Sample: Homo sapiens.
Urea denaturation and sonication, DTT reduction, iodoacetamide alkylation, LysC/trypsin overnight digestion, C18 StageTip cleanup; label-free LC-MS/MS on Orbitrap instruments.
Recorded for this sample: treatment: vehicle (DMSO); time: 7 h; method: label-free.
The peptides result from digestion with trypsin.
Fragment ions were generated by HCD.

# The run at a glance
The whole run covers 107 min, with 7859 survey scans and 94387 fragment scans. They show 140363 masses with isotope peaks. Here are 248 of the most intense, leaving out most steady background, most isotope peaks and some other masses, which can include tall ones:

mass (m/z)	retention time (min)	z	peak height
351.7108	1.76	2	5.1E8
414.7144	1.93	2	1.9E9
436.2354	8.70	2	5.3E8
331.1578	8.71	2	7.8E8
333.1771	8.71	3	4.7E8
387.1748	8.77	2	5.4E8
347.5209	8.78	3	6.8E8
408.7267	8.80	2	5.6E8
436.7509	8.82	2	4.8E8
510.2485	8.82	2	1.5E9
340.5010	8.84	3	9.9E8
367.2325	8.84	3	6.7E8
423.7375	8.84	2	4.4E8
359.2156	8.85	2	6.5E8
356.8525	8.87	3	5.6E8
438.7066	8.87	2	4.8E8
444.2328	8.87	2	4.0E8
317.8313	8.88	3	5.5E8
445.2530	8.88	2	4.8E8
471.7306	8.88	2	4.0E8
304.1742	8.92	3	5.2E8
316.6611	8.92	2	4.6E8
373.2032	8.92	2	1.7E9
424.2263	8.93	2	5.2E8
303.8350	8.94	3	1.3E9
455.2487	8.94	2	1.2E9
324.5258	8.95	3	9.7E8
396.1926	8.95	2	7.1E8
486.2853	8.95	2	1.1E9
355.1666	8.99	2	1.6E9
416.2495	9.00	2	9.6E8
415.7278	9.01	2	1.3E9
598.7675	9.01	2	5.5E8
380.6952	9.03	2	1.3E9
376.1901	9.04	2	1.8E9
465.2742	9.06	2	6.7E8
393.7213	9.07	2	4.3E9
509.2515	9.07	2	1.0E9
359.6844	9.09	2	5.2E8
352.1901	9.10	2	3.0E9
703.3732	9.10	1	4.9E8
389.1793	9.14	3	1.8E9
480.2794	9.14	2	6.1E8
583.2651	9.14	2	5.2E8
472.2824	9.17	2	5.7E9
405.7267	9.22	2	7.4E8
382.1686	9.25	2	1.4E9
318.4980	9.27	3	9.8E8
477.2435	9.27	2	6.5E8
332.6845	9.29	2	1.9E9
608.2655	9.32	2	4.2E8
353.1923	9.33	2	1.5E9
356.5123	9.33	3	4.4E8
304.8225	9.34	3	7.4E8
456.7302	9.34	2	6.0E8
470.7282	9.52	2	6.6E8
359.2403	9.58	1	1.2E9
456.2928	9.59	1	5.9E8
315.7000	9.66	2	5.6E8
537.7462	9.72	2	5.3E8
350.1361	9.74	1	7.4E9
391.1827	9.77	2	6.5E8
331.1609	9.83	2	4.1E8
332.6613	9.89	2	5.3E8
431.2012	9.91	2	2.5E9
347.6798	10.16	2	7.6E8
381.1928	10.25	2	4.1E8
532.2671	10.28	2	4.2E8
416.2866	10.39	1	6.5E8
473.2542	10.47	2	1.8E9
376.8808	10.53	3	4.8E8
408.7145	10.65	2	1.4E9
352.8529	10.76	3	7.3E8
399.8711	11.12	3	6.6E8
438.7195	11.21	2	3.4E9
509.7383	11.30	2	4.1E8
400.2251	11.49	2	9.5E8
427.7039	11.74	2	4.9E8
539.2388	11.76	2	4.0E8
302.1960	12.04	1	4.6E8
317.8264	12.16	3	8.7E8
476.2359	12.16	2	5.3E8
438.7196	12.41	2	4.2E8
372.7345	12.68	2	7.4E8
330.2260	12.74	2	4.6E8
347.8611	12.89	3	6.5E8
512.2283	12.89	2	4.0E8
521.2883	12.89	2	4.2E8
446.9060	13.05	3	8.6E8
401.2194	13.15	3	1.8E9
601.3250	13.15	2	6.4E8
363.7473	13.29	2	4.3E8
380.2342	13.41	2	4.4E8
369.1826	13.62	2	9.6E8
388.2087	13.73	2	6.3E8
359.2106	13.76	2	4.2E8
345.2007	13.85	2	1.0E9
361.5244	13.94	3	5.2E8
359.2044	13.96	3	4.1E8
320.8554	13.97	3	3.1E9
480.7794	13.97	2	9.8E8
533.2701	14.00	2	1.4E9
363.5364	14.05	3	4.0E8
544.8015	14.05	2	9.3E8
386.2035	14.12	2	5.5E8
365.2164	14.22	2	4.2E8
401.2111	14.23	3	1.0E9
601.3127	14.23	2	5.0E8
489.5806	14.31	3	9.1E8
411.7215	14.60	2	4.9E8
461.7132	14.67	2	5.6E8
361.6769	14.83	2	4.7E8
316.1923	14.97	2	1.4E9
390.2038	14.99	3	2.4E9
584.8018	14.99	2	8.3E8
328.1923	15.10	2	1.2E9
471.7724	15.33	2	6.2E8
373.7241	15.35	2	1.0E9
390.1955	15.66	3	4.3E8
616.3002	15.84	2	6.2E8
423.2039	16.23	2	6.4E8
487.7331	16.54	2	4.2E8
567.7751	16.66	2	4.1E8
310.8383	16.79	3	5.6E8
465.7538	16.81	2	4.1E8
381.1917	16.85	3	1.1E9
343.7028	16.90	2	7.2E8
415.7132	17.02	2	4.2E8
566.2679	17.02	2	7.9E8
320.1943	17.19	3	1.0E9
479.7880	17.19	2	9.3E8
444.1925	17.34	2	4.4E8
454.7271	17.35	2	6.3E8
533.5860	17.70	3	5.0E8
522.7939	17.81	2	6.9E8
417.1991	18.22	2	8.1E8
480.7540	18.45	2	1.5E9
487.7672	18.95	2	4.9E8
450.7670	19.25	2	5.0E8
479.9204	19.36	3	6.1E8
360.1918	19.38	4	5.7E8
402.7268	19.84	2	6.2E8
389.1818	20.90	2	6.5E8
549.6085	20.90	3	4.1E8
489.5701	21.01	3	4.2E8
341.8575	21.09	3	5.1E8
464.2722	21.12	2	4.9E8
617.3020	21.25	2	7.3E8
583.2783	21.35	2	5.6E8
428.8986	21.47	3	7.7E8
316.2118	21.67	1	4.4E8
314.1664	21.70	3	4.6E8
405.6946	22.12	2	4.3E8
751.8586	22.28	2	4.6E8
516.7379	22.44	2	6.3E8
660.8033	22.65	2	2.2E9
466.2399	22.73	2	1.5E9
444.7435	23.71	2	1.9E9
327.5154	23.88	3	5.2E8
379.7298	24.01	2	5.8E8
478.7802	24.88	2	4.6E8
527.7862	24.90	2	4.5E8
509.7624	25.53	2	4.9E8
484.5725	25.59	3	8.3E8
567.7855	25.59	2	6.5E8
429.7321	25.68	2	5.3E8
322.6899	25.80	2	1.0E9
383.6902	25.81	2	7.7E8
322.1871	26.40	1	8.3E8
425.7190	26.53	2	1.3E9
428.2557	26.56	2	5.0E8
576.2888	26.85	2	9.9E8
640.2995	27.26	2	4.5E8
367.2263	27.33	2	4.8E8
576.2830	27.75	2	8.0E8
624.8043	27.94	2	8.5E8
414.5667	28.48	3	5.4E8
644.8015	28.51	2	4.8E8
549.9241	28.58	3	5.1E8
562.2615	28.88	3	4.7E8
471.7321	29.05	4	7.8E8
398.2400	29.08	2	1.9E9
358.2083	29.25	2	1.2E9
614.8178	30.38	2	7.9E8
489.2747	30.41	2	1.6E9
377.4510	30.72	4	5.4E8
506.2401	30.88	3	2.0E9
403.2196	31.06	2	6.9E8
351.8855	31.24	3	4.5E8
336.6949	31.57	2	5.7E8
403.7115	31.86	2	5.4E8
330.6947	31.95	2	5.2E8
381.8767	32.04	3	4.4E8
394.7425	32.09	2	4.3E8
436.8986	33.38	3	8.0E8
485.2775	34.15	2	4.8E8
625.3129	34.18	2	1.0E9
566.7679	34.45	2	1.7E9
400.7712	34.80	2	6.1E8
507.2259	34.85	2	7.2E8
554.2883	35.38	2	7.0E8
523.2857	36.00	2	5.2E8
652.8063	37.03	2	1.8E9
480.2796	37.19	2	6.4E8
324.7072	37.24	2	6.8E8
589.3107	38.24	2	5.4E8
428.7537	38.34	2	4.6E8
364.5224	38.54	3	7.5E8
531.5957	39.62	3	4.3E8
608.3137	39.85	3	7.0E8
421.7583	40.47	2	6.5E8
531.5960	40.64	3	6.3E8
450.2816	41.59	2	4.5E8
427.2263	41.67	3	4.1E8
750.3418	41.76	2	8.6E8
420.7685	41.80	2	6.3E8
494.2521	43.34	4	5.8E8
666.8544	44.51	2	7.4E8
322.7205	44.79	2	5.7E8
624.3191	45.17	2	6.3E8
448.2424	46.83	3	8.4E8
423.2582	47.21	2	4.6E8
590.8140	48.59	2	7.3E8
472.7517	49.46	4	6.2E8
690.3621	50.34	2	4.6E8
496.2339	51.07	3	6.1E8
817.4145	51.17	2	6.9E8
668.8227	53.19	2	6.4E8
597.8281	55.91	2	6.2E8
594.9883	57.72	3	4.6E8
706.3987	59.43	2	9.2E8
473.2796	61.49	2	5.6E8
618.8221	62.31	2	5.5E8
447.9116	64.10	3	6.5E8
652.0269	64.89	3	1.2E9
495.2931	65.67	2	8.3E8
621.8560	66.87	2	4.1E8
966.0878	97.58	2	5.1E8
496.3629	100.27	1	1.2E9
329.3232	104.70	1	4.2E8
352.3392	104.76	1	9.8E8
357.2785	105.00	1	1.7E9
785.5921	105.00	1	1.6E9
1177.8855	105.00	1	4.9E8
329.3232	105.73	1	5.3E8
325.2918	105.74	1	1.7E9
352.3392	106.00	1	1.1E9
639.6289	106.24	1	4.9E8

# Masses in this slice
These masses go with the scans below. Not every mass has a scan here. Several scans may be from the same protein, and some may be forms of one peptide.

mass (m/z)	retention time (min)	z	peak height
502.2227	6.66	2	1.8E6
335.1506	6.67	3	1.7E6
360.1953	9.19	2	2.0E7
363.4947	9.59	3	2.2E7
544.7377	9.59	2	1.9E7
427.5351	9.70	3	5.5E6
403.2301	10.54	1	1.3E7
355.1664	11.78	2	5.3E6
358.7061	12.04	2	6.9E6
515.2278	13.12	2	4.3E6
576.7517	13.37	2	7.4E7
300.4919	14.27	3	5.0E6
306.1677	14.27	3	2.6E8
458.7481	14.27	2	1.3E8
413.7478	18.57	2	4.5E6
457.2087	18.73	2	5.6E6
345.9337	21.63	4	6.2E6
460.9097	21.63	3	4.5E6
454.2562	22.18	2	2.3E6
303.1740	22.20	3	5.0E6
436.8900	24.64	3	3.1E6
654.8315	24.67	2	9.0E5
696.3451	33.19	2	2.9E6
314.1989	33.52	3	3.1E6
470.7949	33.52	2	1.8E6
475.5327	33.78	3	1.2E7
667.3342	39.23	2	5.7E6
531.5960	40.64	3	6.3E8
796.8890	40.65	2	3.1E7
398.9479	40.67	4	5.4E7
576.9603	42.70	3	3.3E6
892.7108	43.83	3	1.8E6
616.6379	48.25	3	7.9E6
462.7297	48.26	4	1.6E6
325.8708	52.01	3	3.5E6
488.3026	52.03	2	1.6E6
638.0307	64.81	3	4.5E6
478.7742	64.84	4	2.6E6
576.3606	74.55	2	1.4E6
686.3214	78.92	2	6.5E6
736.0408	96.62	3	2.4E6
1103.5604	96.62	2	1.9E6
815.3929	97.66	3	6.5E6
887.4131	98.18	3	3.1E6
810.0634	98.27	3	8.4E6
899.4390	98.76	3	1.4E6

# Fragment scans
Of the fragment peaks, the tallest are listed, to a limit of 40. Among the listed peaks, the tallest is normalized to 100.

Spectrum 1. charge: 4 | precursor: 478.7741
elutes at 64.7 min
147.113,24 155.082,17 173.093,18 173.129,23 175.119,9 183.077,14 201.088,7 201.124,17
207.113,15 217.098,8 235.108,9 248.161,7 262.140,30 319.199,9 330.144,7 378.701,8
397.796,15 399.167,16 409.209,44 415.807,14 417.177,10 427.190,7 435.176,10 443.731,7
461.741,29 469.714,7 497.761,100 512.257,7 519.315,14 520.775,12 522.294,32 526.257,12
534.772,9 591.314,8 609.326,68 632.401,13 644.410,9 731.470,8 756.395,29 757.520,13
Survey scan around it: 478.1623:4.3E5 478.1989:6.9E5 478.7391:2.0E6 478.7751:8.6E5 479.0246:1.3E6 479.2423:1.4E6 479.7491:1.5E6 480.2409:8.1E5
Fragment assignments: y1 +K at 147.11 | y2 +T at 248.16 | y3 +A at 319.20 | y5 +TV at 519.32 | y6 +L at 632.40 | y7 +V at 731.47 | b10 2+ at 534.77 | b11 2+ +L at 591.31 | y4-NH3 2+ at 201.12 | b9-NH3 2+ at 469.71 | b10-NH3 2+ at 526.26
Candidate: KGDAKPEDNLLVLTVATK (90%)
Source protein: Procollagen-lysine,2-oxoglutarate 5-dioxygenase 1 (PLOD1, Q02809)

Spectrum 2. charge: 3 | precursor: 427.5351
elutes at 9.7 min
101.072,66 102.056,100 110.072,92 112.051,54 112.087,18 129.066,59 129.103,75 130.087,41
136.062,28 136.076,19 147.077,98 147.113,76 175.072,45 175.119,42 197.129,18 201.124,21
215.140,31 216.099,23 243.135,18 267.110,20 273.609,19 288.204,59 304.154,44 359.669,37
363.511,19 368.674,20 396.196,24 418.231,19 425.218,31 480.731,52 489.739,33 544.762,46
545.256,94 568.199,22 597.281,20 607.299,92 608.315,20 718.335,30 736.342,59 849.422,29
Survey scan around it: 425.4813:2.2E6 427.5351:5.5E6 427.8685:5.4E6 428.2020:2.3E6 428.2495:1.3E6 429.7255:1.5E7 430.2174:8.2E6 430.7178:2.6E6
Fragment assignments: y1 +K at 147.11 | y5 at 607.30 | y5 2+ at 304.15 | y6 +E at 736.34 | y6 2+ at 368.67 | y7 +L at 849.42 | y7 2+ at 425.22 | y8 2+ +E at 489.74 | y10 2+ +SQ at 597.28 | b2 +SS at 175.07 | b5 +QEL at 545.26 | y1-H2O at 129.10 | y1-NH3 at 130.09 | y6-H2O at 718.34 | y6-H2O 2+ at 359.67 | y8-H2O 2+ at 480.73 | y9-H2O 2+ at 544.76 | a2 at 147.08 | EL-CO internal at 215.14 | SQ internal at 216.10 | EL internal at 243.14 | immonium Q at 101.07 | immonium E at 102.06 | immonium R-NH3 at 112.09
Candidate: SSQELEGSC(+57.02)RK (99%)
Source protein: Integrin beta-2 (ITGB2, P05107)

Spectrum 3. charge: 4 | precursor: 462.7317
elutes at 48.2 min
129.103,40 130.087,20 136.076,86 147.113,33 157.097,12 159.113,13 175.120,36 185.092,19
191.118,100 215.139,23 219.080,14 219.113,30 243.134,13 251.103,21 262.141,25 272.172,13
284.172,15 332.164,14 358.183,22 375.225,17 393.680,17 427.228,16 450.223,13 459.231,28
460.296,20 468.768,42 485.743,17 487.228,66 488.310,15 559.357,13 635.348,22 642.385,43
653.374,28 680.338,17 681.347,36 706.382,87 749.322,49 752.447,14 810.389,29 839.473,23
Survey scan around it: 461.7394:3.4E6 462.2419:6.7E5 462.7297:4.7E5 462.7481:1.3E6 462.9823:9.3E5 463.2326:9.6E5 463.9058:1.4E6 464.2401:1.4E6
Fragment assignments: y1 +K at 147.11 | y2 +H at 284.17 | y6 at 653.37 | y7 +V at 752.45 | y8 +S at 839.47 | y9 2+ +P at 468.77 | y12 2+ +FDY at 681.35 | b3 +RSN at 358.18 | b4 +E at 487.23 | b6 +FD at 749.32 | y1-H2O at 129.10 | y1-NH3 at 130.09 | a4 at 459.23 | immonium Y at 136.08
Candidate: RSNEFDYPSVGQLAHK (99%)
Source protein: Integrin beta-2 (ITGB2, P05107)

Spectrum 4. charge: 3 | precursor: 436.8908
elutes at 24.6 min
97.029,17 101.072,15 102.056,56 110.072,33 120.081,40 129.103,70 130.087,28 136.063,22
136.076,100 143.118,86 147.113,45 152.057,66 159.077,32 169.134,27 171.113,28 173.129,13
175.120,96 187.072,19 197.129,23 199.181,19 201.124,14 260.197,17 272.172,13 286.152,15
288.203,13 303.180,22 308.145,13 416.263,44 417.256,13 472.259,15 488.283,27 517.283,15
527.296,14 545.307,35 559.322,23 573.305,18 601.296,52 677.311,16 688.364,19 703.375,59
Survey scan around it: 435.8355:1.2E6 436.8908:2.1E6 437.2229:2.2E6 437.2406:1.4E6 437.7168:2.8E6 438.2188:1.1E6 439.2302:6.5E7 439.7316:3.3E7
Fragment assignments: y1 +R at 175.12 | y2 +Q at 303.18 | y3 +I at 416.26 | y4 +E at 545.31 | b5 at 601.30 | y2-NH3 at 286.15 | y4-H2O at 527.30 | a5 at 573.31 | immonium Q at 101.07 | immonium E at 102.06 | immonium Y at 136.08
Candidate: IRDSEYEIQR (99%)
Source protein: Centromere protein C (CENPC, Q03188)

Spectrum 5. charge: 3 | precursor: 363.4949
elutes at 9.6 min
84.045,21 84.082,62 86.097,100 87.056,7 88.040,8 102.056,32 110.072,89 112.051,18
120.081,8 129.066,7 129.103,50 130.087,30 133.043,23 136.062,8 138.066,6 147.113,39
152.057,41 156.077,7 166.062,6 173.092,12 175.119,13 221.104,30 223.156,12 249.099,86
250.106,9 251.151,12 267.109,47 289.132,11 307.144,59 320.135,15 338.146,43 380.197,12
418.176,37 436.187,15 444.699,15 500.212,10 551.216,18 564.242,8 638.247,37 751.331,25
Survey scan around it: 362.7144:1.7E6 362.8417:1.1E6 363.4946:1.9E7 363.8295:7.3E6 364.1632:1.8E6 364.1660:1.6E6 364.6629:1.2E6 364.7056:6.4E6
Fragment assignments: y1 +K at 147.11 | y2 +C(+57.02) at 307.14 | y3 +E at 436.19 | y4 +D at 551.22 | y5 +S at 638.25 | y6 +I at 751.33 | y7 2+ +H at 444.70 | b3 +AEH at 338.15 | y1-H2O at 129.10 | y1-NH3 at 130.09 | y2-H2O at 289.13 | y3-H2O at 418.18 | y4-H2O 2+ at 267.11 | y8-H2O 2+ at 500.21 | b3-H2O at 320.14 | a2 at 173.09 | HI-CO internal at 223.16 | HI internal at 251.15 | immonium E-H2O at 84.05 | immonium K-NH3 at 84.08 | immonium L/I at 86.10 | immonium D at 88.04 | immonium E at 102.06 | immonium H at 110.07 | immonium C(cam) at 133.04
Candidate: AEHISDEC(+57.02)K (99%)
Source protein: Large ribosomal subunit protein uL3 (RPL3, P39023)

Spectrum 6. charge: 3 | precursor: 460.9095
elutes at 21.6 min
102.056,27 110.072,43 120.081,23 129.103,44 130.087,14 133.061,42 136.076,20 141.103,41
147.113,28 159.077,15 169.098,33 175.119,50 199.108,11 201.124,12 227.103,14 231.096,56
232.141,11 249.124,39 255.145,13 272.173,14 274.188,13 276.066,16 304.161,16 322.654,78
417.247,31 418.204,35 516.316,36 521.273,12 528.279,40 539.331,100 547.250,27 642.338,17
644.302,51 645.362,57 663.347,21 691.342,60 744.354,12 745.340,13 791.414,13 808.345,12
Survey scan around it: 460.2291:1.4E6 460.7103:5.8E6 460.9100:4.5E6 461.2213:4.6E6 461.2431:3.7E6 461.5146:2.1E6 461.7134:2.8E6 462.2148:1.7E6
Fragment assignments: y1 +R at 175.12 | y2 +P at 272.17 | y5 +PAV at 539.33 | y7 +HD at 791.41 | y12 2+ at 642.34 | b2 +PA at 169.10 | y2-NH3 at 255.15 | a2 at 141.10 | immonium H at 110.07
Candidate: PALGNHHDPAVPR (99%)
Source protein: Amyloid beta A4 precursor protein-binding family B member 1-interacting protein (APBB1IP, Q7Z5R6)

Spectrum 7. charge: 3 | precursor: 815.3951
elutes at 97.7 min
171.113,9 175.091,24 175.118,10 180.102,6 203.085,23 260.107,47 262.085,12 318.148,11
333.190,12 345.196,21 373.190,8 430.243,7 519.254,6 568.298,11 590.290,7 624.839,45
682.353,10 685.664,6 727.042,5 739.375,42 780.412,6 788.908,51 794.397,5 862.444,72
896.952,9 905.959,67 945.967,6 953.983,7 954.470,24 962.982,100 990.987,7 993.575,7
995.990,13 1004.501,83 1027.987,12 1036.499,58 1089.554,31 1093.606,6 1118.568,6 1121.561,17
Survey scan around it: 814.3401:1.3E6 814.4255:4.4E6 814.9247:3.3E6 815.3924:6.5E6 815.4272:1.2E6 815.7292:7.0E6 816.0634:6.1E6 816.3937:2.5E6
Fragment assignments: y1 +R at 175.12 | y3 +AS at 333.19 | y5 +GE at 519.25 | y6 +A at 590.29 | y8 2+ +RI at 430.24 | y10 2+ +FE at 568.30 | y11 2+ +I at 624.84 | y12 2+ +D at 682.35 | y13 2+ +N at 739.38 | y14 2+ +V at 788.91 | y15 2+ +F at 862.44 | y16 2+ +S at 905.96 | y17 2+ +N at 962.98 | y18 2+ +M(+15.99) at 1036.50 | y20 2+ +GI at 1121.56 | b2 +AM at 203.09 | b3 +G at 260.11 | b4 +I at 373.19 | y10-NH3 at 1118.57 | y16-H2O 2+ at 896.95 | y17-H2O 2+ at 953.98 | y18-CH4SO 2+ at 1004.50 | y18-NH3 2+ at 1027.99 | y20-CH4SO 2+ at 1089.55 | b17-H2O 2+ at 954.47 | a2 at 175.09 | a4 at 345.20 | GI internal at 171.11 | M(+15.99)N internal at 262.09 | GIM(+15.99) internal at 318.15
Candidate: AMGIM(+15.99)NSFVNDIFERIAGEASR (99%)
Source protein: Histone H2B type 1-J (H2BC11, P06899) (or a close relative)

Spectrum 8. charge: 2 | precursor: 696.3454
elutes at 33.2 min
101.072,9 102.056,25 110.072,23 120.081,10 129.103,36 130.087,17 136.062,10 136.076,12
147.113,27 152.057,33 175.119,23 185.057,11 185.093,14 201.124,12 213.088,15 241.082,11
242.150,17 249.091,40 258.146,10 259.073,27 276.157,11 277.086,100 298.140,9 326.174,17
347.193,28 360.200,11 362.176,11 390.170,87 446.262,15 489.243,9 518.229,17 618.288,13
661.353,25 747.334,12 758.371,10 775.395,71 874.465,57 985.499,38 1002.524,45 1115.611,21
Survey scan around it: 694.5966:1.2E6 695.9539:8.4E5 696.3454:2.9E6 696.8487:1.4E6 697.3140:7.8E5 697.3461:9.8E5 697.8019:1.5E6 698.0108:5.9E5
Fragment assignments: y1 +K at 147.11 | y2 +E at 276.16 | y3 +A at 347.19 | y4 +V at 446.26 | y7 +GGT at 661.35 | y8 +N at 775.40 | y9 +V at 874.47 | y10 +Q at 1002.52 | y11 +I at 1115.61 | b2 +M(+15.99)E at 277.09 | b3 +I at 390.17 | b4 +Q at 518.23 | y1-H2O at 129.10 | y1-NH3 at 130.09 | y2-H2O at 258.15 | y8-NH3 at 758.37 | y10-NH3 at 985.50 | b2-CH4SO at 213.09 | b2-H2O at 259.07 | b3-CH4SO at 326.17 | a2 at 249.09 | a3 at 362.18 | TV internal at 201.12 | IQ internal at 242.15 | immonium Q at 101.07 | immonium E at 102.06
Candidate: M(+15.99)EIQVNGGTVAEK (99%)
Source protein: Large ribosomal subunit protein uL3 (RPL3, P39023)

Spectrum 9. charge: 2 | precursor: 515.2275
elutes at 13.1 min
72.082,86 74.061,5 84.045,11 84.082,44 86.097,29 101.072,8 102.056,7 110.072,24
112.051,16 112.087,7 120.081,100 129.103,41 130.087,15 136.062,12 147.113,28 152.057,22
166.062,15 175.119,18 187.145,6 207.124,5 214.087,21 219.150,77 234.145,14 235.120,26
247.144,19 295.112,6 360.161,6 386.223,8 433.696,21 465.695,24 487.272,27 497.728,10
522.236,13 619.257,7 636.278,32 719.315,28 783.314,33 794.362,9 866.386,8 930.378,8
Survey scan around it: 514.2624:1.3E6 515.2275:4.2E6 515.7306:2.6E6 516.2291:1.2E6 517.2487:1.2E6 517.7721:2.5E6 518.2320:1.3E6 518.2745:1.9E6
Fragment assignments: y1 +K at 147.11 | y2 +S at 234.15 | y4 +C(+57.02)Q at 522.24 | y5 +N at 636.28 | y6 +M(+15.99) at 783.31 | y7 +F at 930.38 | y7 2+ at 465.70 | b2 +VF at 247.14 | y1-H2O at 129.10 | y1-NH3 at 130.09 | y5-NH3 at 619.26 | y6-CH4SO at 719.32 | y7-CH4SO at 866.39 | y7-CH4SO 2+ at 433.70 | a2 at 219.15 | FM(+15.99) internal at 295.11 | immonium V at 72.08 | immonium Q-NH3 at 84.05 | immonium K-NH3 at 84.08 | immonium Q at 101.07 | immonium F at 120.08
Candidate: VFM(+15.99)NC(+57.02)QSK (99%)
Source protein: UDP-glucose:glycoprotein glucosyltransferase 1 (UGGT1, Q9NYU2)

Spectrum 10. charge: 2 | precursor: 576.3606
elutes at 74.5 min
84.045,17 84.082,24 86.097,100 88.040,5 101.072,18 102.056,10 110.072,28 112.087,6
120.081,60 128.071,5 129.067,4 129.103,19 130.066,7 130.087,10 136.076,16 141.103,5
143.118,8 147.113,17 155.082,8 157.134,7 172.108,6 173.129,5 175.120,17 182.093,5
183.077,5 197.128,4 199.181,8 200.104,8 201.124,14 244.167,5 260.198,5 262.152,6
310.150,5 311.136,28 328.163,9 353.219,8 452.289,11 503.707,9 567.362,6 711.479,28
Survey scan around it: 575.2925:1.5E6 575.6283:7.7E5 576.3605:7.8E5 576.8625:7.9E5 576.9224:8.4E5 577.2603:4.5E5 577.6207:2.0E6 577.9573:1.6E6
Fragment assignments: y1 +K at 147.11 | y2 +I at 260.20 | y7 at 711.48 | b2 +QA at 200.10 | b3 +Q at 328.16 | y1-H2O at 129.10 | y1-NH3 at 130.09 | b2-H2O at 182.09 | b2-NH3 at 183.08 | b3-H2O at 310.15 | b3-NH3 at 311.14 | a1 at 101.07 | a2 at 172.11 | parent-H2O 2+ at 567.36 | PLAA internal at 353.22 | QIPL internal at 452.29 | immonium Q-NH3 at 84.05 | immonium K-NH3 at 84.08 | immonium L/I at 86.10
Candidate: QAQIPLAAVIK (99%)
Source protein: Protein transport protein Sec24D (SEC24D, O94855)

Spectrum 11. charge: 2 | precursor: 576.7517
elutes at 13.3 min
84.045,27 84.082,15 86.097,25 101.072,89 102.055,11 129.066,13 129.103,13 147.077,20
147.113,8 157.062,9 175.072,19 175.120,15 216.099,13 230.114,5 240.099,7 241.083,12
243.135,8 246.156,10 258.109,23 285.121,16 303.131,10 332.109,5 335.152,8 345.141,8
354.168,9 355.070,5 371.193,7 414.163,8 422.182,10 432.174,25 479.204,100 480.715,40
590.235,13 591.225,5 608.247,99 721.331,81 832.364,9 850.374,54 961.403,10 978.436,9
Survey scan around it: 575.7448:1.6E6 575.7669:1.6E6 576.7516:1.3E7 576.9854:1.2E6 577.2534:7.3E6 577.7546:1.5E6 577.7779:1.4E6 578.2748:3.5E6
Compared with scan 2, the neutral mass is about 128.09 Da lighter. Recurring here: scan 2's b2. Shifted by that mass: scan 2's y5 to 479.20 (y4 here), y6 to 608.25 (y5 here), y7 to 721.33 (y6 here).
Fragment assignments: y1 +R at 175.12 | y2 +C(+57.02) at 335.15 | y3 +S at 422.18 | y4 +G at 479.20 | y5 +E at 608.25 | y6 +L at 721.33 | y7 +E at 850.37 | y8 +Q at 978.44 | b2 +SS at 175.07 | b3 +Q at 303.13 | b4 +E at 432.17 | y5-H2O at 590.24 | y5-NH3 at 591.23 | y7-H2O at 832.36 | y8-NH3 at 961.40 | y8-H2O 2+ at 480.72 | b2-H2O at 157.06 | b3-H2O at 285.12 | b4-H2O at 414.16 | a2 at 147.08 | SQ internal at 216.10 | QE-CO internal at 230.11 | QE-H2O internal at 240.10 | EL internal at 243.14 | QE internal at 258.11 | SQE internal at 345.14 | QEL internal at 371.19 | immonium E-H2O at 84.05 | immonium L/I at 86.10 | immonium Q at 101.07 | immonium E at 102.06
Candidate: SSQELEGSC(+57.02)R (99%)
Source protein: Integrin beta-2 (ITGB2, P05107)

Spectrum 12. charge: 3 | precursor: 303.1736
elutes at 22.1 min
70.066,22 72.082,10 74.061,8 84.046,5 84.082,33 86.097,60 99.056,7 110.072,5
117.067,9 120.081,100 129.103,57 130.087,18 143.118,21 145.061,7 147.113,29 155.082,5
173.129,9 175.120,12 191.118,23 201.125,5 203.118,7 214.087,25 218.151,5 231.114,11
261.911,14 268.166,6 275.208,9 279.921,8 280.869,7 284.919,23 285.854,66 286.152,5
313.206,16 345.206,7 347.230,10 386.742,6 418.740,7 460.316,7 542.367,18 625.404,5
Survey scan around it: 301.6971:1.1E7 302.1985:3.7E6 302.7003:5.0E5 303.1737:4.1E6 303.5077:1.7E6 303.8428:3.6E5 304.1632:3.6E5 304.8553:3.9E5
Fragment assignments: y1 +K at 147.11 | y1 2+ at 74.06 | y2 +K at 275.21 | y5 +GPL at 542.37 | y6 2+ +M(+15.99) at 345.21 | y7 2+ +F at 418.74 | y1-H2O at 129.10 | y1-NH3 at 130.09 | y6-CH4SO at 625.40 | y6-CH4SO 2+ at 313.21 | y7-CH4SO 2+ at 386.74 | a2 at 191.12 | GP internal at 155.08 | GPL internal at 268.17 | immonium P at 70.07 | immonium K-NH3 at 84.08 | immonium L/I at 86.10 | immonium F at 120.08
Candidate: AFM(+15.99)GPLKK (99%)
Source protein: Large ribosomal subunit protein uL3 (RPL3, P39023)

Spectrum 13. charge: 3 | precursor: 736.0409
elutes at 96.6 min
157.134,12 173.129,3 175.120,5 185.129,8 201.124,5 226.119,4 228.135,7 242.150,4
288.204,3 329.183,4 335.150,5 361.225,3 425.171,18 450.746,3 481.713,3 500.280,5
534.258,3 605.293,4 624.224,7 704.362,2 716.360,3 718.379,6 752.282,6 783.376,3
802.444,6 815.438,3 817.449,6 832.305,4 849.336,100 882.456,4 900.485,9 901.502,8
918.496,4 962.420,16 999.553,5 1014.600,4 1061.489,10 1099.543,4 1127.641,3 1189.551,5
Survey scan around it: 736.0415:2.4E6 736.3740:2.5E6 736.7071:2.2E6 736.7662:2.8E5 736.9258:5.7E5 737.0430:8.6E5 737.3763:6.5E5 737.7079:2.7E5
Fragment assignments: y1 +R at 175.12 | y2 +C(+57.02) at 335.15 | y4 +C(+57.02)E at 624.22 | y5 +Q at 752.28 | y6 +P at 849.34 | y6 2+ at 425.17 | y7 +L at 962.42 | y7 2+ at 481.71 | y8 +V at 1061.49 | y9 +Q at 1189.55 | b2 +AL at 185.13 | b3 +G at 242.15 | b6 +FTD at 605.29 | b7 +I at 718.38 | b8 +V at 817.45 | b9 +T at 918.50 | y6-NH3 at 832.31 | b9-H2O at 900.49 | b10-H2O at 999.55 | a2 at 157.13 | VT-CO internal at 173.13 | VT internal at 201.12 | PQ internal at 226.12 | VQ internal at 228.14 | TVQ internal at 329.18
Candidate: ALGFTDIVTVQVLPQC(+57.02)EC(+57.02)R (99%)
Source protein: Integrin beta-2 (ITGB2, P05107)

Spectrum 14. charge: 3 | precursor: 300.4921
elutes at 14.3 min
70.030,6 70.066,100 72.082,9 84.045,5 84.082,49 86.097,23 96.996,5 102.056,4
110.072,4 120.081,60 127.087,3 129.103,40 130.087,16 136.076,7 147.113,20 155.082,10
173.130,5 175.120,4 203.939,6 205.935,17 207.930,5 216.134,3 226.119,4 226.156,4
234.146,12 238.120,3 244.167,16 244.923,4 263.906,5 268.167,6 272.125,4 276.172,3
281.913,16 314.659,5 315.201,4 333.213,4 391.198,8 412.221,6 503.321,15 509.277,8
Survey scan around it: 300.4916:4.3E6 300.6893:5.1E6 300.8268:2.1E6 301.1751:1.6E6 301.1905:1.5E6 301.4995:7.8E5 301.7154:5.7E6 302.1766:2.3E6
Fragment assignments: y1 +K at 147.11 | y2 +P at 244.17 | y3 +A at 315.20 | y4 +N(-17.03) at 412.22 | y5 +P at 509.28 | b2 +FK at 276.17 | b3 +D at 391.20 | y1-H2O at 129.10 | y1-NH3 at 130.09 | y2-H2O at 226.16 | immonium P at 70.07 | immonium K-NH3 at 84.08 | immonium F at 120.08
Candidate: FKDPN(-17.03)APK (75%)
Source protein: High mobility group protein B1 (HMGB1, P09429) (or a close relative), if the peptide is right

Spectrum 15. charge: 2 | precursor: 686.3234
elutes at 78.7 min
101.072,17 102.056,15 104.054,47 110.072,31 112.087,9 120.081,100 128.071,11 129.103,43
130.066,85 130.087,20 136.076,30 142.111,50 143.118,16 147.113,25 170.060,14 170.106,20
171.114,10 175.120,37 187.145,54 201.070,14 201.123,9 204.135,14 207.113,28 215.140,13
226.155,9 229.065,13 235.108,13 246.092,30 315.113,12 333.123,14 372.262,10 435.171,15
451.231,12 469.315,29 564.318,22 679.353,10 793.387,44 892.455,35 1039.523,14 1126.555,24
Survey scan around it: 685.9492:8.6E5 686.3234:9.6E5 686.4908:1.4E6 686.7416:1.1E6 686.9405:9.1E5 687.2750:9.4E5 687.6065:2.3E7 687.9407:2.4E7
Fragment assignments: y1 +R at 175.12 | y3 +FE at 451.23 | y4 +I at 564.32 | y6 +ND at 793.39 | y7 +V at 892.46 | y8 +F at 1039.52 | y9 +S at 1126.56 | b2 +MN at 246.09 | b3 +S at 333.12 | b2-NH3 at 229.07 | b3-H2O at 315.11 | SF-CO internal at 207.11 | SF internal at 235.11 | immonium E at 102.06 | immonium M at 104.05 | immonium R-NH3 at 112.09 | immonium F at 120.08
Candidate: MNSFVNDIFER (99%)
Source protein: Histone H2B type 1-J (H2BC11, P06899) (or a close relative)

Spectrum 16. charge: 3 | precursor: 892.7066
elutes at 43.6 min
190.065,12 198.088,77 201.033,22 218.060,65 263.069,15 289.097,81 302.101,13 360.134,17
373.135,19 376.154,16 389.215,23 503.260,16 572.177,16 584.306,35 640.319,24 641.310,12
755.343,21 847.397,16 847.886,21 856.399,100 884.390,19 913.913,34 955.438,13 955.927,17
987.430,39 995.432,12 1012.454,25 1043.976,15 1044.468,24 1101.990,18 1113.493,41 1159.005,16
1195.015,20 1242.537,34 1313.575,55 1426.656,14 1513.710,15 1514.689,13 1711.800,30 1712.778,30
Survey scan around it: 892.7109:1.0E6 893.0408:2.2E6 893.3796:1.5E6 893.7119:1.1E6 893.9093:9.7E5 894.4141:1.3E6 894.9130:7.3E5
Fragment assignments: y4 at 389.22 | y5 +N at 503.26 | y6 +H at 640.32 | y7 +D at 755.34 | y8 +E at 884.39 | y9 +Q at 1012.45 | y10 +T at 1113.49 | y11 +E at 1242.54 | y12 +A at 1313.58 | y13 +L at 1426.66 | y14 +S at 1513.71 | y16 +PT at 1711.80 | y16 2+ at 856.40 | y17 2+ +D at 913.91 | y18 2+ +M(+15.99) at 987.43 | y19 2+ +I at 1043.98 | y21 2+ +DD at 1159.01 | b2 +GC(+57.02) at 218.06 | b3 +A at 289.10 | b4 +A at 360.13 | y9-NH3 at 995.43 | y16-H2O 2+ at 847.40 | y16-NH3 2+ at 847.89 | y18-CH4SO 2+ at 955.44 | b6-H2O at 572.18 | a2 at 190.07 | M(+15.99)D internal at 263.07 | ADD internal at 302.10 | QED internal at 373.14 | DIM(+15.99) internal at 376.15
Candidate: GC(+57.02)AADDIM(+15.99)DPTSLAETQEDHNGGQK (99%)
Source protein: Integrin beta-2 (ITGB2, P05107)

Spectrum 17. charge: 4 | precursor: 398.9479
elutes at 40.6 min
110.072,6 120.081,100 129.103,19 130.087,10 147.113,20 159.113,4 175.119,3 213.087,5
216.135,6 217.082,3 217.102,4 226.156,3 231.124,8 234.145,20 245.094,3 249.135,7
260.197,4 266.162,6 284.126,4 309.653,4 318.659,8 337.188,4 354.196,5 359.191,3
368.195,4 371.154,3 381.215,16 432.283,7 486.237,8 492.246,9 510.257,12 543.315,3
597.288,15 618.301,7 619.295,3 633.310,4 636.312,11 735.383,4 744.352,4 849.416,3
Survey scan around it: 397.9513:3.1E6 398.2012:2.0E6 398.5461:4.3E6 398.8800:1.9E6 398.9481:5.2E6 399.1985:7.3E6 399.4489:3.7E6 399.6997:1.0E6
Fragment assignments: y1 +K at 147.11 | y2 +S at 234.15 | y3 +F at 381.22 | y4 +E at 510.26 | y5 +S at 597.29 | y6 +F at 744.35 | b2 +KH at 266.16 | b6 at 636.31 | b6 2+ at 318.66 | b7 +V at 735.38 | b7 2+ at 368.20 | b8 +N at 849.42 | y1-H2O at 129.10 | y1-NH3 at 130.09 | y2-H2O at 216.14 | y4-H2O at 492.25 | b2-NH3 at 249.14 | b6-H2O at 618.30 | b6-H2O 2+ at 309.65 | b7-H2O 2+ at 359.19 | PD internal at 213.09 | SE internal at 217.08 | PDA internal at 284.13 | PDAS internal at 371.15 | immonium H at 110.07 | immonium F at 120.08
Candidate: KHPDASVNFSEFSK (99%)
Source protein: High mobility group protein B1 (HMGB1, P09429)

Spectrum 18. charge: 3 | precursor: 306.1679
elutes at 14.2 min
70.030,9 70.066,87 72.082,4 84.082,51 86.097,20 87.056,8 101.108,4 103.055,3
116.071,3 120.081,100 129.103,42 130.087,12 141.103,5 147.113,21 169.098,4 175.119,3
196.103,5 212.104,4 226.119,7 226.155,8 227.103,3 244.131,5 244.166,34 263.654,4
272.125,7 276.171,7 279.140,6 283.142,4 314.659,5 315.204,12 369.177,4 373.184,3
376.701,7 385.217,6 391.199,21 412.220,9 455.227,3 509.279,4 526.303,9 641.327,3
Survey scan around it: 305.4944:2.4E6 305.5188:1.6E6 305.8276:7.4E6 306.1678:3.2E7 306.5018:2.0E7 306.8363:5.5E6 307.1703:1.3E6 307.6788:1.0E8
Fragment assignments: y1 +K at 147.11 | y2 +P at 244.17 | y3 +A at 315.20 | y5 +PN at 526.30 | y5 2+ at 263.65 | y6 +D at 641.33 | y7 2+ +K at 385.22 | b2 +FK at 276.17 | b3 +D at 391.20 | b3 2+ at 196.10 | y1-H2O at 129.10 | y1-NH3 at 130.09 | y2-H2O at 226.16 | y4-NH3 at 412.22 | y7-NH3 2+ at 376.70 | b3-H2O at 373.18 | AP-CO internal at 141.10 | AP internal at 169.10 | PN internal at 212.10 | KD internal at 244.13 | PNA internal at 283.14 | KDPN internal at 455.23 | immonium P at 70.07 | immonium K-NH3 at 84.08 | immonium N at 87.06 | immonium K at 101.11 | immonium F at 120.08
Candidate: FKDPNAPK (99%)
Source protein: High mobility group protein B1 (HMGB1, P09429) (or a close relative)

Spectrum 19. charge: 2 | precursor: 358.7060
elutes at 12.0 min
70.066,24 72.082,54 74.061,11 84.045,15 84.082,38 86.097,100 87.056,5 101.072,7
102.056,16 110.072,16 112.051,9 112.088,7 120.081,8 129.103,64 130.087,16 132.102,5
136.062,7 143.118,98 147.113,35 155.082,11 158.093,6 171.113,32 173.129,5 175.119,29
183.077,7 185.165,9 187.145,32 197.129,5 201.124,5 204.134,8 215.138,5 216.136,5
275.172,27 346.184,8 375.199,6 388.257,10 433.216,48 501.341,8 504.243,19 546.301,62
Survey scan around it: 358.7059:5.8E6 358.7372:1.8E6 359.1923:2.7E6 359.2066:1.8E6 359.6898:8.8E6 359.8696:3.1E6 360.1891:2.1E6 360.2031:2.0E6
Fragment assignments: y1 +R at 175.12 | y3 +NG at 346.18 | y4 +S at 433.22 | y5 +I at 546.30 | b2 +AV at 171.11 | y1-NH3 at 158.09 | a2 at 143.12 | IS-CO internal at 173.13 | IS internal at 201.12 | immonium V at 72.08 | immonium L/I at 86.10 | immonium N at 87.06 | immonium R-NH3 at 112.09
Candidate: AVISNGR (95%)
Source protein: UDP-glucose:glycoprotein glucosyltransferase 1 (UGGT1, Q9NYU2)

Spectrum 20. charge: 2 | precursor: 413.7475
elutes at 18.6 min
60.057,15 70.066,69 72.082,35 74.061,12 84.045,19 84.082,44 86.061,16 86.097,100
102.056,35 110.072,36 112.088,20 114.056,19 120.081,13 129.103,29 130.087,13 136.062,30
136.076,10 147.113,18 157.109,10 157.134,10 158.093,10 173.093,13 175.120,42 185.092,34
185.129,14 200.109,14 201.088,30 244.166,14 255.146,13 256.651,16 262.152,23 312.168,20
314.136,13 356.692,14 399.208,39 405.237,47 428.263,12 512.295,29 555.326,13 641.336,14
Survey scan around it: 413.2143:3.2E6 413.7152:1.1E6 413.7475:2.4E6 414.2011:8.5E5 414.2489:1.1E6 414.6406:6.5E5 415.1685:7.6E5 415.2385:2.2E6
Fragment assignments: y1 +R at 175.12 | b5 at 555.33 | y1-H2O at 157.11 | y1-NH3 at 158.09 | y2-NH3 at 255.15 | y3-NH3 at 312.17 | parent-NH3 2+ at 405.24 | immonium P at 70.07 | immonium L/I at 86.10 | immonium R-NH3 at 112.09
Candidate: RLLDGPR (75%); alternatively SPRTLPR (5%)
Source protein: Proline-rich transmembrane protein 3 (PRRT3, Q5FWE3), if the peptide is right

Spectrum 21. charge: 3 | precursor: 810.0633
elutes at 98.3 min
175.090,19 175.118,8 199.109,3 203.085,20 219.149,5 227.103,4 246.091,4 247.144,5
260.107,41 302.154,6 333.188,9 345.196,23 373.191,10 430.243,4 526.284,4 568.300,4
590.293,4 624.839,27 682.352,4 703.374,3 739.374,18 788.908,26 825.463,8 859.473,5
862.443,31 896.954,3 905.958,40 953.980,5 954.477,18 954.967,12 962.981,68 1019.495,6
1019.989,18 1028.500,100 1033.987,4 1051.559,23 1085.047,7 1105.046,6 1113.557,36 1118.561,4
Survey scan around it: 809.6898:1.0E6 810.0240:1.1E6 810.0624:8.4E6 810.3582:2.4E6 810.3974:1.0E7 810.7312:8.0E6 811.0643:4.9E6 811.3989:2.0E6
Compared with scan 7, the neutral mass is about 16.00 Da lighter. The peaks in common include scan 7's y10 2+, y11 2+, y12 2+, y13 2+, y14 2+, y15 2+, y16 2+ and y17 2+. Shifted by that mass, divided by the ion's charge: that scan's y18 2+ to 1028.50, y20 2+ to 1113.56.
Fragment assignments: y1 +R at 175.12 | y3 +AS at 333.19 | y6 +AGE at 590.29 | y7 +I at 703.37 | y8 +R at 859.47 | y8 2+ at 430.24 | y10 2+ +FE at 568.30 | y11 2+ +I at 624.84 | y12 2+ +D at 682.35 | y13 2+ +N at 739.37 | y14 2+ +V at 788.91 | y15 2+ +F at 862.44 | y16 2+ +S at 905.96 | y17 2+ +N at 962.98 | y18 2+ +M at 1028.50 | y19 2+ +I at 1085.05 | y20 2+ +G at 1113.56 | b2 +AM at 203.09 | b3 +G at 260.11 | b4 +I at 373.19 | y10-NH3 at 1118.56 | y16-H2O 2+ at 896.95 | y17-H2O 2+ at 953.98 | y18-H2O 2+ at 1019.50 | y18-NH3 2+ at 1019.99 | y20-NH3 2+ at 1105.05 | a2 at 175.09 | a4 at 345.20 | FV-CO internal at 219.15 | MN internal at 246.09 | FV internal at 247.14 | MGI internal at 302.15
Candidate: AMGIMNSFVNDIFERIAGEASR (99%)
Source protein: Histone H2B type 1-J (H2BC11, P06899) (or a close relative)

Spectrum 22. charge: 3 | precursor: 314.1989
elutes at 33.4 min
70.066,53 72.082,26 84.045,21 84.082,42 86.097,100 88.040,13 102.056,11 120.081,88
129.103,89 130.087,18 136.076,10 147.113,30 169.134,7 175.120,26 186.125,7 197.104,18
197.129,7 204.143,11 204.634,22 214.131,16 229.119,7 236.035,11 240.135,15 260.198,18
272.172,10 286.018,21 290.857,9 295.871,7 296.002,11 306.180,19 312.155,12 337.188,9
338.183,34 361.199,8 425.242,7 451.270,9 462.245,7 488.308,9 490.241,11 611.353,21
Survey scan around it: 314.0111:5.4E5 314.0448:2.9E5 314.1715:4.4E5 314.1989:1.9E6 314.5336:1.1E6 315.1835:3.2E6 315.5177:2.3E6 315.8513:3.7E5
Fragment assignments: y1 +K at 147.11 | y2 +L at 260.20 | y4 +DL at 488.31 | y1-H2O at 129.10 | y1-NH3 at 130.09 | b2-NH3 at 240.14 | b3-NH3 at 337.19 | PVD internal at 312.16 | PVDL internal at 425.24 | immonium P at 70.07 | immonium V at 72.08 | immonium Q-NH3 at 84.05 | immonium K-NH3 at 84.08 | immonium L/I at 86.10 | immonium D at 88.04
Candidate: QKPVDLLK (90%)
Source protein: 1-phosphatidylinositol 4,5-bisphosphate phosphodiesterase gamma-2 (PLCG2, P16885)

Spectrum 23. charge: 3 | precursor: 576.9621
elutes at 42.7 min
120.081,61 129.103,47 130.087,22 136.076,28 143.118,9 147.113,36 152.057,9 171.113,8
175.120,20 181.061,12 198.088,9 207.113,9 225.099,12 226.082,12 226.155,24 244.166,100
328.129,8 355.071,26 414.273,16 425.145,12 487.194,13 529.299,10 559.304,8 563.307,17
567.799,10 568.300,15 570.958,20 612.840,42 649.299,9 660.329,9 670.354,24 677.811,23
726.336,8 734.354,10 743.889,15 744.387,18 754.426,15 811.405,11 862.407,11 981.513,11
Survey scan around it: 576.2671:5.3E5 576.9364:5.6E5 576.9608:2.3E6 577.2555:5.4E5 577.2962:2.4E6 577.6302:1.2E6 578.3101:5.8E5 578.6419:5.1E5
Fragment assignments: y1 +K at 147.11 | y2 +P at 244.17 | y4 +GL at 414.27 | y5 +N(+0.98) at 529.30 | y8 +SGA at 744.39 | y11 2+ +RPQ at 563.31 | y12 2+ +V at 612.84 | y13 2+ +D at 670.35 | y14 2+ +F at 743.89 | y1-H2O at 129.10 | y1-NH3 at 130.09 | y2-H2O at 226.16 | b2-H2O at 225.10 | b2-NH3 at 226.08 | b4-H2O at 487.19 | b12-H2O 2+ at 649.30 | b13-H2O 2+ at 677.81 | b14-H2O 2+ at 734.35 | parent-H2O 3+ at 570.96 | GL-CO internal at 143.12 | GL internal at 171.11 | immonium F at 120.08
Candidate: QNFDVRPQSGAN(+0.98)GLPK (98%)
Source protein: Sarcoplasmic/endoplasmic reticulum calcium ATPase regulator ARLN (ARLN, Q8WVX3)

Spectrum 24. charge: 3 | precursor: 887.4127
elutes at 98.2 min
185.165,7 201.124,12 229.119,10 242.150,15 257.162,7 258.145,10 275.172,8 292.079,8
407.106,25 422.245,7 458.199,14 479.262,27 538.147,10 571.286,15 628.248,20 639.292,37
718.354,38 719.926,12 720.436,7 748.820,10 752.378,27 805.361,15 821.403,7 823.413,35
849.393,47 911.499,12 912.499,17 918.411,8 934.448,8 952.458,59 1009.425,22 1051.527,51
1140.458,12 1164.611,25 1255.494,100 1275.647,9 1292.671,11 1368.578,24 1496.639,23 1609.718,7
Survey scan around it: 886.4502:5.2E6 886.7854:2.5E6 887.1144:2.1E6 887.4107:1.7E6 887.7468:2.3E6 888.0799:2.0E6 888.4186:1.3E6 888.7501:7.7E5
Fragment assignments: y2 +QK at 275.17 | y3 +F at 422.25 | y4 +G at 479.26 | y5 +C(+57.02) at 639.29 | y6 +L at 752.38 | y7 +A at 823.41 | y8 +E at 952.46 | y9 +V at 1051.53 | y10 +L at 1164.61 | y11 +Q at 1292.67 | b4 at 458.20 | b5 +L at 571.29 | b6 +F at 718.35 | b7 +M at 849.39 | b8 +C(+57.02) at 1009.43 | b9 +M at 1140.46 | b10 +D at 1255.49 | b10 2+ at 628.25 | b11 +I at 1368.58 | b12 +Q at 1496.64 | b12 2+ at 748.82 | b13 +L at 1609.72 | b13 2+ at 805.36 | y2-H2O at 257.16 | y2-NH3 at 258.15 | y8-H2O at 934.45 | y11-NH3 at 1275.65 | a7 at 821.40 | DL-CO internal at 201.12 | DL internal at 229.12 | IQ internal at 242.15 | MC(+57.02) internal at 292.08 | C(+57.02)MD internal at 407.11 | MC(+57.02)MD internal at 538.15
Candidate: RGEDLFMC(+57.02)MDIQLVEALC(+57.02)GFQK (99%)
Source protein: DnaJ homolog subfamily A member 1 (DNAJA1, P31689)

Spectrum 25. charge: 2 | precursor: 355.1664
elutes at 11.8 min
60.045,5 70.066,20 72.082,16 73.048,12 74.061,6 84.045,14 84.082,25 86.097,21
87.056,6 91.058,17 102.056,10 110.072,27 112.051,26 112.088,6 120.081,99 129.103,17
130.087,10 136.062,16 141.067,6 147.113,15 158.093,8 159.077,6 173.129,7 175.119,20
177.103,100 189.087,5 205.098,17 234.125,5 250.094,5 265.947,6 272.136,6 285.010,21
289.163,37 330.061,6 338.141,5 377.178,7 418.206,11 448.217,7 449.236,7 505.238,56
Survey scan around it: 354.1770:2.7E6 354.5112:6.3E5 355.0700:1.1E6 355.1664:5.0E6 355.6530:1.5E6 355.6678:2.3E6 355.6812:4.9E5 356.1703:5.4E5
Fragment assignments: y1 +R at 175.12 | y3 +GG at 289.16 | y4 +E at 418.21 | y5 +S at 505.24 | b2 +GF at 205.10 | y1-NH3 at 158.09 | y3-NH3 at 272.14 | a2 at 177.10 | immonium S at 60.05 | immonium E-H2O at 84.05 | immonium E at 102.06 | immonium R-NH3 at 112.09 | immonium F at 120.08
Candidate: GFSEGGR (90%)
Source protein: Sarcoplasmic/endoplasmic reticulum calcium ATPase regulator ARLN (ARLN, Q8WVX3)

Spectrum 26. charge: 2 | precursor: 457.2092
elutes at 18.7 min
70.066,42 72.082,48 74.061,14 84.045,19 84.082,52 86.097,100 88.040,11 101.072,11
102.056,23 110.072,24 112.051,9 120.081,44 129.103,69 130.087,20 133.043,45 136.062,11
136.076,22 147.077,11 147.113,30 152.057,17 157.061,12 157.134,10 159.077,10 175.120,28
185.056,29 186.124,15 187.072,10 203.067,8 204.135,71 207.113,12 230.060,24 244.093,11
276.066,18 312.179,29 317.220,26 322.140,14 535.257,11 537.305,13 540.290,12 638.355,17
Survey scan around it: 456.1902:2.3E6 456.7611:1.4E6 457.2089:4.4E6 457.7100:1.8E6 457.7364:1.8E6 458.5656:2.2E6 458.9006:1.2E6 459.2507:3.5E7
Fragment assignments: y1 +K at 147.11 | y2 +G at 204.14 | y3 +I at 317.22 | y5 +GY at 537.31 | y6 +T at 638.36 | b2 +C(+57.02)D at 276.07 | y1-H2O at 129.10 | y1-NH3 at 130.09 | y2-H2O at 186.12 | a1 at 133.04 | TGY internal at 322.14 | immonium T at 74.06 | immonium K-NH3 at 84.08 | immonium L/I at 86.10 | immonium D at 88.04 | immonium Y at 136.08
Candidate: C(+57.02)DTGYIGK (99%)
Source protein: Integrin beta-2 (ITGB2, P05107)

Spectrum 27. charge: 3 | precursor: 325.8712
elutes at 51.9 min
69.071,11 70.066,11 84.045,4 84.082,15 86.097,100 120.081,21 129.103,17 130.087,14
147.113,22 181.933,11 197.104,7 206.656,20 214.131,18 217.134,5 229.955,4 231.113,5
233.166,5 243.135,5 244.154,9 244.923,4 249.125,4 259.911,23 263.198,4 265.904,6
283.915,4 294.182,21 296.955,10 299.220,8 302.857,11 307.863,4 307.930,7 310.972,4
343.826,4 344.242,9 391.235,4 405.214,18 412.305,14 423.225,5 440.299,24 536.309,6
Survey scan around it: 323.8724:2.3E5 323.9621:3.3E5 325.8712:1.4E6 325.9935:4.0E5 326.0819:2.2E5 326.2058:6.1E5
Fragment assignments: y1 +K at 147.11 | y2 +F at 294.18 | y3 +E at 423.23 | y4 +I at 536.31 | y5 3+ +I at 217.13 | b2 +GR at 214.13 | b4 +LI at 440.30 | y1-H2O at 129.10 | y1-NH3 at 130.09 | y3-H2O at 405.21 | b2-NH3 at 197.10 | a3 at 299.22 | a4 at 412.31 | IE internal at 243.14 | immonium E-H2O at 84.05 | immonium K-NH3 at 84.08 | immonium L/I at 86.10 | immonium F at 120.08
Candidate: GRLIIEFK (99%)
Source protein: DnaJ homolog subfamily A member 1 (DNAJA1, P31689)

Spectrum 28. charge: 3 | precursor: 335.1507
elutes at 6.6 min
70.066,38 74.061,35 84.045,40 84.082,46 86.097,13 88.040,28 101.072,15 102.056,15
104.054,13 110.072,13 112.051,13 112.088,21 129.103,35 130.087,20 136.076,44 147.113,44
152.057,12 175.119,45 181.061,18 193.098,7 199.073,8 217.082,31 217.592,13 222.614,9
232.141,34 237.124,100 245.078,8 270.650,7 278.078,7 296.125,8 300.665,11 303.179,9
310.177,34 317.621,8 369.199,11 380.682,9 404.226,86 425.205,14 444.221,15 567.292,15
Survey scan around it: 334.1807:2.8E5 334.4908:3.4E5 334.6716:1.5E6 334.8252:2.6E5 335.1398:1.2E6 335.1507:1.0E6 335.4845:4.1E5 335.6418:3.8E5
Fragment assignments: y1 +R at 175.12 | y2 +G at 232.14 | y4 +PD at 444.22 | y4 2+ at 222.61 | y5 2+ +R at 300.67 | y6 2+ +C(+57.02) at 380.68 | a1 at 102.06 | immonium P at 70.07 | immonium E-H2O at 84.05 | immonium D at 88.04 | immonium R-NH3 at 112.09
Candidate: ENC(+57.02)RPDGR (99%)
Source protein: Exosome complex component RRP43 (EXOSC8, Q96B26)

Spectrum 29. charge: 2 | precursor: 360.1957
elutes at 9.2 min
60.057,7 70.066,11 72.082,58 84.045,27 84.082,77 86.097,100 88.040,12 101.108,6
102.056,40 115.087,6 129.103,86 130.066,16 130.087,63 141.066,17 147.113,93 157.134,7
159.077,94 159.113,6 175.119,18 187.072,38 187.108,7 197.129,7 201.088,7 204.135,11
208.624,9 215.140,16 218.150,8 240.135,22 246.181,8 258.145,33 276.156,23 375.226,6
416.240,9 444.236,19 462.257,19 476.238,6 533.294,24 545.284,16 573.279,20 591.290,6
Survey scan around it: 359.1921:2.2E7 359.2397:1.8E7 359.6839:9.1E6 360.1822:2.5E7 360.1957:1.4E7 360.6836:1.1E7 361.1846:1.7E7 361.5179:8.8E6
Fragment assignments: y1 +R at 175.12 | y4 +VMG at 462.26 | b2 +SA at 159.08 | b3 +V at 258.15 | b6 +VMG at 545.28 | b2-H2O at 141.07 | b3-H2O at 240.14 | immonium V at 72.08
Candidate: SAVVMGR (45%)
Source protein: Nonsense-mediated mRNA decay factor SMG8 (SMG8, Q8ND04), if the peptide is right

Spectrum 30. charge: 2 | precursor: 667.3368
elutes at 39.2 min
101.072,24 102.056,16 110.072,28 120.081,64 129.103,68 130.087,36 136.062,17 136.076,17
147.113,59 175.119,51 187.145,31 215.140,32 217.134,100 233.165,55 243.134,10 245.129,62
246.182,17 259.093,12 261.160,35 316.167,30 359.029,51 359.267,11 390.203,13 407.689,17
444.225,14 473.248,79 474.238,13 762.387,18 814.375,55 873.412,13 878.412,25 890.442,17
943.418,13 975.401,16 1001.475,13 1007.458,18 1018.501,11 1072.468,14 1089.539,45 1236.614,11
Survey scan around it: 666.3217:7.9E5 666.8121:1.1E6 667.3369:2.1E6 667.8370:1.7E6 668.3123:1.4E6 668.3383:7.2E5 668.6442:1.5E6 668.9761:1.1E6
Fragment assignments: y1 +K at 147.11 | y2 +V at 246.18 | y3 +L at 359.27 | y6 +C(+57.02)QD at 762.39 | y7 +Q at 890.44 | y8 +Q at 1018.50 | y9 +A at 1089.54 | y10 +F at 1236.61 | b2 +PF at 245.13 | b3 +A at 316.17 | b4 +Q at 444.23 | b8 at 975.40 | y1-H2O at 129.10 | y1-NH3 at 130.09 | y7-NH3 at 873.41 | y8-NH3 at 1001.48 | a2 at 217.13 | immonium Q at 101.07 | immonium F at 120.08
Candidate: PFAQQC(+57.02)QDLVK (90%)
Source protein: Sphingomyelin phosphodiesterase 4 (SMPD4, Q9NXE4)

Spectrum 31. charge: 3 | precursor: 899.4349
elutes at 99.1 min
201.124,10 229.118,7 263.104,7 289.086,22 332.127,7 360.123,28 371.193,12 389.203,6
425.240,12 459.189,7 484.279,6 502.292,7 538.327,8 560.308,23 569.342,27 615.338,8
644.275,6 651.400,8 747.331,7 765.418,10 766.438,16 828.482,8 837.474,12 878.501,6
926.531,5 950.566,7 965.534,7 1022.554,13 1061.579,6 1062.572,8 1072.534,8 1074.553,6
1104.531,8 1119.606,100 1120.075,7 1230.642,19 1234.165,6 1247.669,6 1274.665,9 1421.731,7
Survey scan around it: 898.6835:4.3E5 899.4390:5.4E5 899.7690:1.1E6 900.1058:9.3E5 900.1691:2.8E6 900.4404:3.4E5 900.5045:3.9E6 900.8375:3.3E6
Fragment assignments: y5 at 569.34 | y7 +MK at 828.48 | y9 +MD at 1074.55 | y11 +SL at 1274.67 | y12 +F at 1421.73 | b2 +(+42.01)-MD at 289.09 | b3 +A at 360.12 | b4 +V at 459.19 | b6 +NA at 644.28 | a3 at 332.13 | QEL internal at 371.19
Candidate: (+42.01)-MDAVNAFNQELFSLMDMKPPISR (90%)
Source protein: SR-related and CTD-associated factor 4 (SCAF4, O95104)
Another precursor seems to contribute: ISTSLPVLDLIDAIQPGSINYDLLK/3 at m/z 900.17, with b2 at 201.12 | b4 at 389.20 | b5 at 502.29 | y6 at 765.42 | y7 at 878.50 | y8 at 965.53 | y9 at 1022.55 | y10 at 1119.61 | y11 at 1247.67

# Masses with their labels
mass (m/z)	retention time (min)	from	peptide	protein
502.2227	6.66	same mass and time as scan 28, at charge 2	ENC(+57.02)RPDGR	EXOSC8
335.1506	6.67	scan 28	ENC(+57.02)RPDGR	EXOSC8
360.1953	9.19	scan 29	SAVVMGR (only a guess)	SMG8, if the peptide is right
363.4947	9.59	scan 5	AEHISDEC(+57.02)K	RPL3
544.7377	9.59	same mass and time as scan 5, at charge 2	AEHISDEC(+57.02)K	RPL3
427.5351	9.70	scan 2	SSQELEGSC(+57.02)RK	ITGB2
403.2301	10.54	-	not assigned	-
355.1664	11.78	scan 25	GFSEGGR	ARLN
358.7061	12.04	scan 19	AVISNGR	UGGT1
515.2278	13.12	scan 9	VFM(+15.99)NC(+57.02)QSK	UGGT1
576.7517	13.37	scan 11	SSQELEGSC(+57.02)R	ITGB2
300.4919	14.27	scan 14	FKDPN(-17.03)APK (uncertain)	HMGB1 (or a close relative), if the peptide is right
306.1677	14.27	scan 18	FKDPNAPK	HMGB1 (or a close relative)
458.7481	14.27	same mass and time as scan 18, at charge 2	FKDPNAPK	HMGB1 (or a close relative)
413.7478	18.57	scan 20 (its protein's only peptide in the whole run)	RLLDGPR (uncertain)	PRRT3, if the peptide is right (rests on one peptide)
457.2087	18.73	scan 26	C(+57.02)DTGYIGK	ITGB2
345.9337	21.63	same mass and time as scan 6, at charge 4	PALGNHHDPAVPR	APBB1IP
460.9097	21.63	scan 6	PALGNHHDPAVPR	APBB1IP
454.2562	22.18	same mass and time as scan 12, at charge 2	AFM(+15.99)GPLKK	RPL3
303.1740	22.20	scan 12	AFM(+15.99)GPLKK	RPL3
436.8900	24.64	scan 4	IRDSEYEIQR	CENPC
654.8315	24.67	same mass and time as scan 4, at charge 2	IRDSEYEIQR	CENPC
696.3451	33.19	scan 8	M(+15.99)EIQVNGGTVAEK	RPL3
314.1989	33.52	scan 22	QKPVDLLK	PLCG2
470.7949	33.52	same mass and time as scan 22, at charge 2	QKPVDLLK	PLCG2
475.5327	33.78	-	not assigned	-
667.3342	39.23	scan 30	PFAQQC(+57.02)QDLVK	SMPD4
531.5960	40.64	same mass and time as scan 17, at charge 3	KHPDASVNFSEFSK	HMGB1
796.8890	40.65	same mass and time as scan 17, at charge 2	KHPDASVNFSEFSK	HMGB1
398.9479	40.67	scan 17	KHPDASVNFSEFSK	HMGB1
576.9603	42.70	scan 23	QNFDVRPQSGAN(+0.98)GLPK	ARLN
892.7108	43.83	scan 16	GC(+57.02)AADDIM(+15.99)DPTSLAETQEDHNGGQK	ITGB2
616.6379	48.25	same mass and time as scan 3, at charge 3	RSNEFDYPSVGQLAHK	ITGB2
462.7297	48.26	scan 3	RSNEFDYPSVGQLAHK	ITGB2
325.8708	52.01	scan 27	GRLIIEFK	DNAJA1
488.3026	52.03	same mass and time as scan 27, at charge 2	GRLIIEFK	DNAJA1
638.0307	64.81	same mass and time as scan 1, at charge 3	KGDAKPEDNLLVLTVATK	PLOD1
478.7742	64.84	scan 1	KGDAKPEDNLLVLTVATK	PLOD1
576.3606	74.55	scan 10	QAQIPLAAVIK	SEC24D
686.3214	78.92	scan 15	MNSFVNDIFER	H2BC11 (or a close relative)
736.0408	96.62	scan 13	ALGFTDIVTVQVLPQC(+57.02)EC(+57.02)R	ITGB2
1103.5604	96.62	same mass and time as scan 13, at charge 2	ALGFTDIVTVQVLPQC(+57.02)EC(+57.02)R	ITGB2
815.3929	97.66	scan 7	AMGIM(+15.99)NSFVNDIFERIAGEASR	H2BC11 (or a close relative)
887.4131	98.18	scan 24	RGEDLFMC(+57.02)MDIQLVEALC(+57.02)GFQK	DNAJA1
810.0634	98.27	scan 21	AMGIMNSFVNDIFERIAGEASR	H2BC11 (or a close relative)
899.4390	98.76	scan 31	(+42.01)-MDAVNAFNQELFSLMDMKPPISR	SCAF4

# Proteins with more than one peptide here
- Scans 2, 3, 11, 13, 16 and 26: 6 peptides of Integrin beta-2 (ITGB2, P05107). These scans cover residues 72-96, 295-310, 430-448, 472-479 and 489-499 of its 769 residues.
- Scans 5, 8 and 12: 3 peptides of Large ribosomal subunit protein uL3 (RPL3, P39023). These scans cover residues 107-115, 181-193 and 387-394 of its 403 residues.
- Scans 7, 15 and 21: 2 peptides of Histone H2B type 1-J (H2BC11, P06899). These scans cover residues 59-80 of its 126 residues. Each could also come from a close relative.
- Scans 9 and 19: 2 peptides of UDP-glucose:glycoprotein glucosyltransferase 1 (UGGT1, Q9NYU2). These scans cover residues 892-898 and 1020-1027 of its 1555 residues.
- Scans 17 and 18: 2 peptides of High mobility group protein B1 (HMGB1, P09429). These scans cover residues 30-43 and 89-96 of its 215 residues. 1 of the peptides could also come from a close relative. Scan 14 may belong here too.
- Scans 23 and 25: 2 peptides of Sarcoplasmic/endoplasmic reticulum calcium ATPase regulator ARLN (ARLN, Q8WVX3). These scans cover residues 19-41 of its 66 residues.
- Scans 24 and 27: 2 peptides of DnaJ homolog subfamily A member 1 (DNAJA1, P31689). These scans cover residues 254-275 and 318-325 of its 397 residues.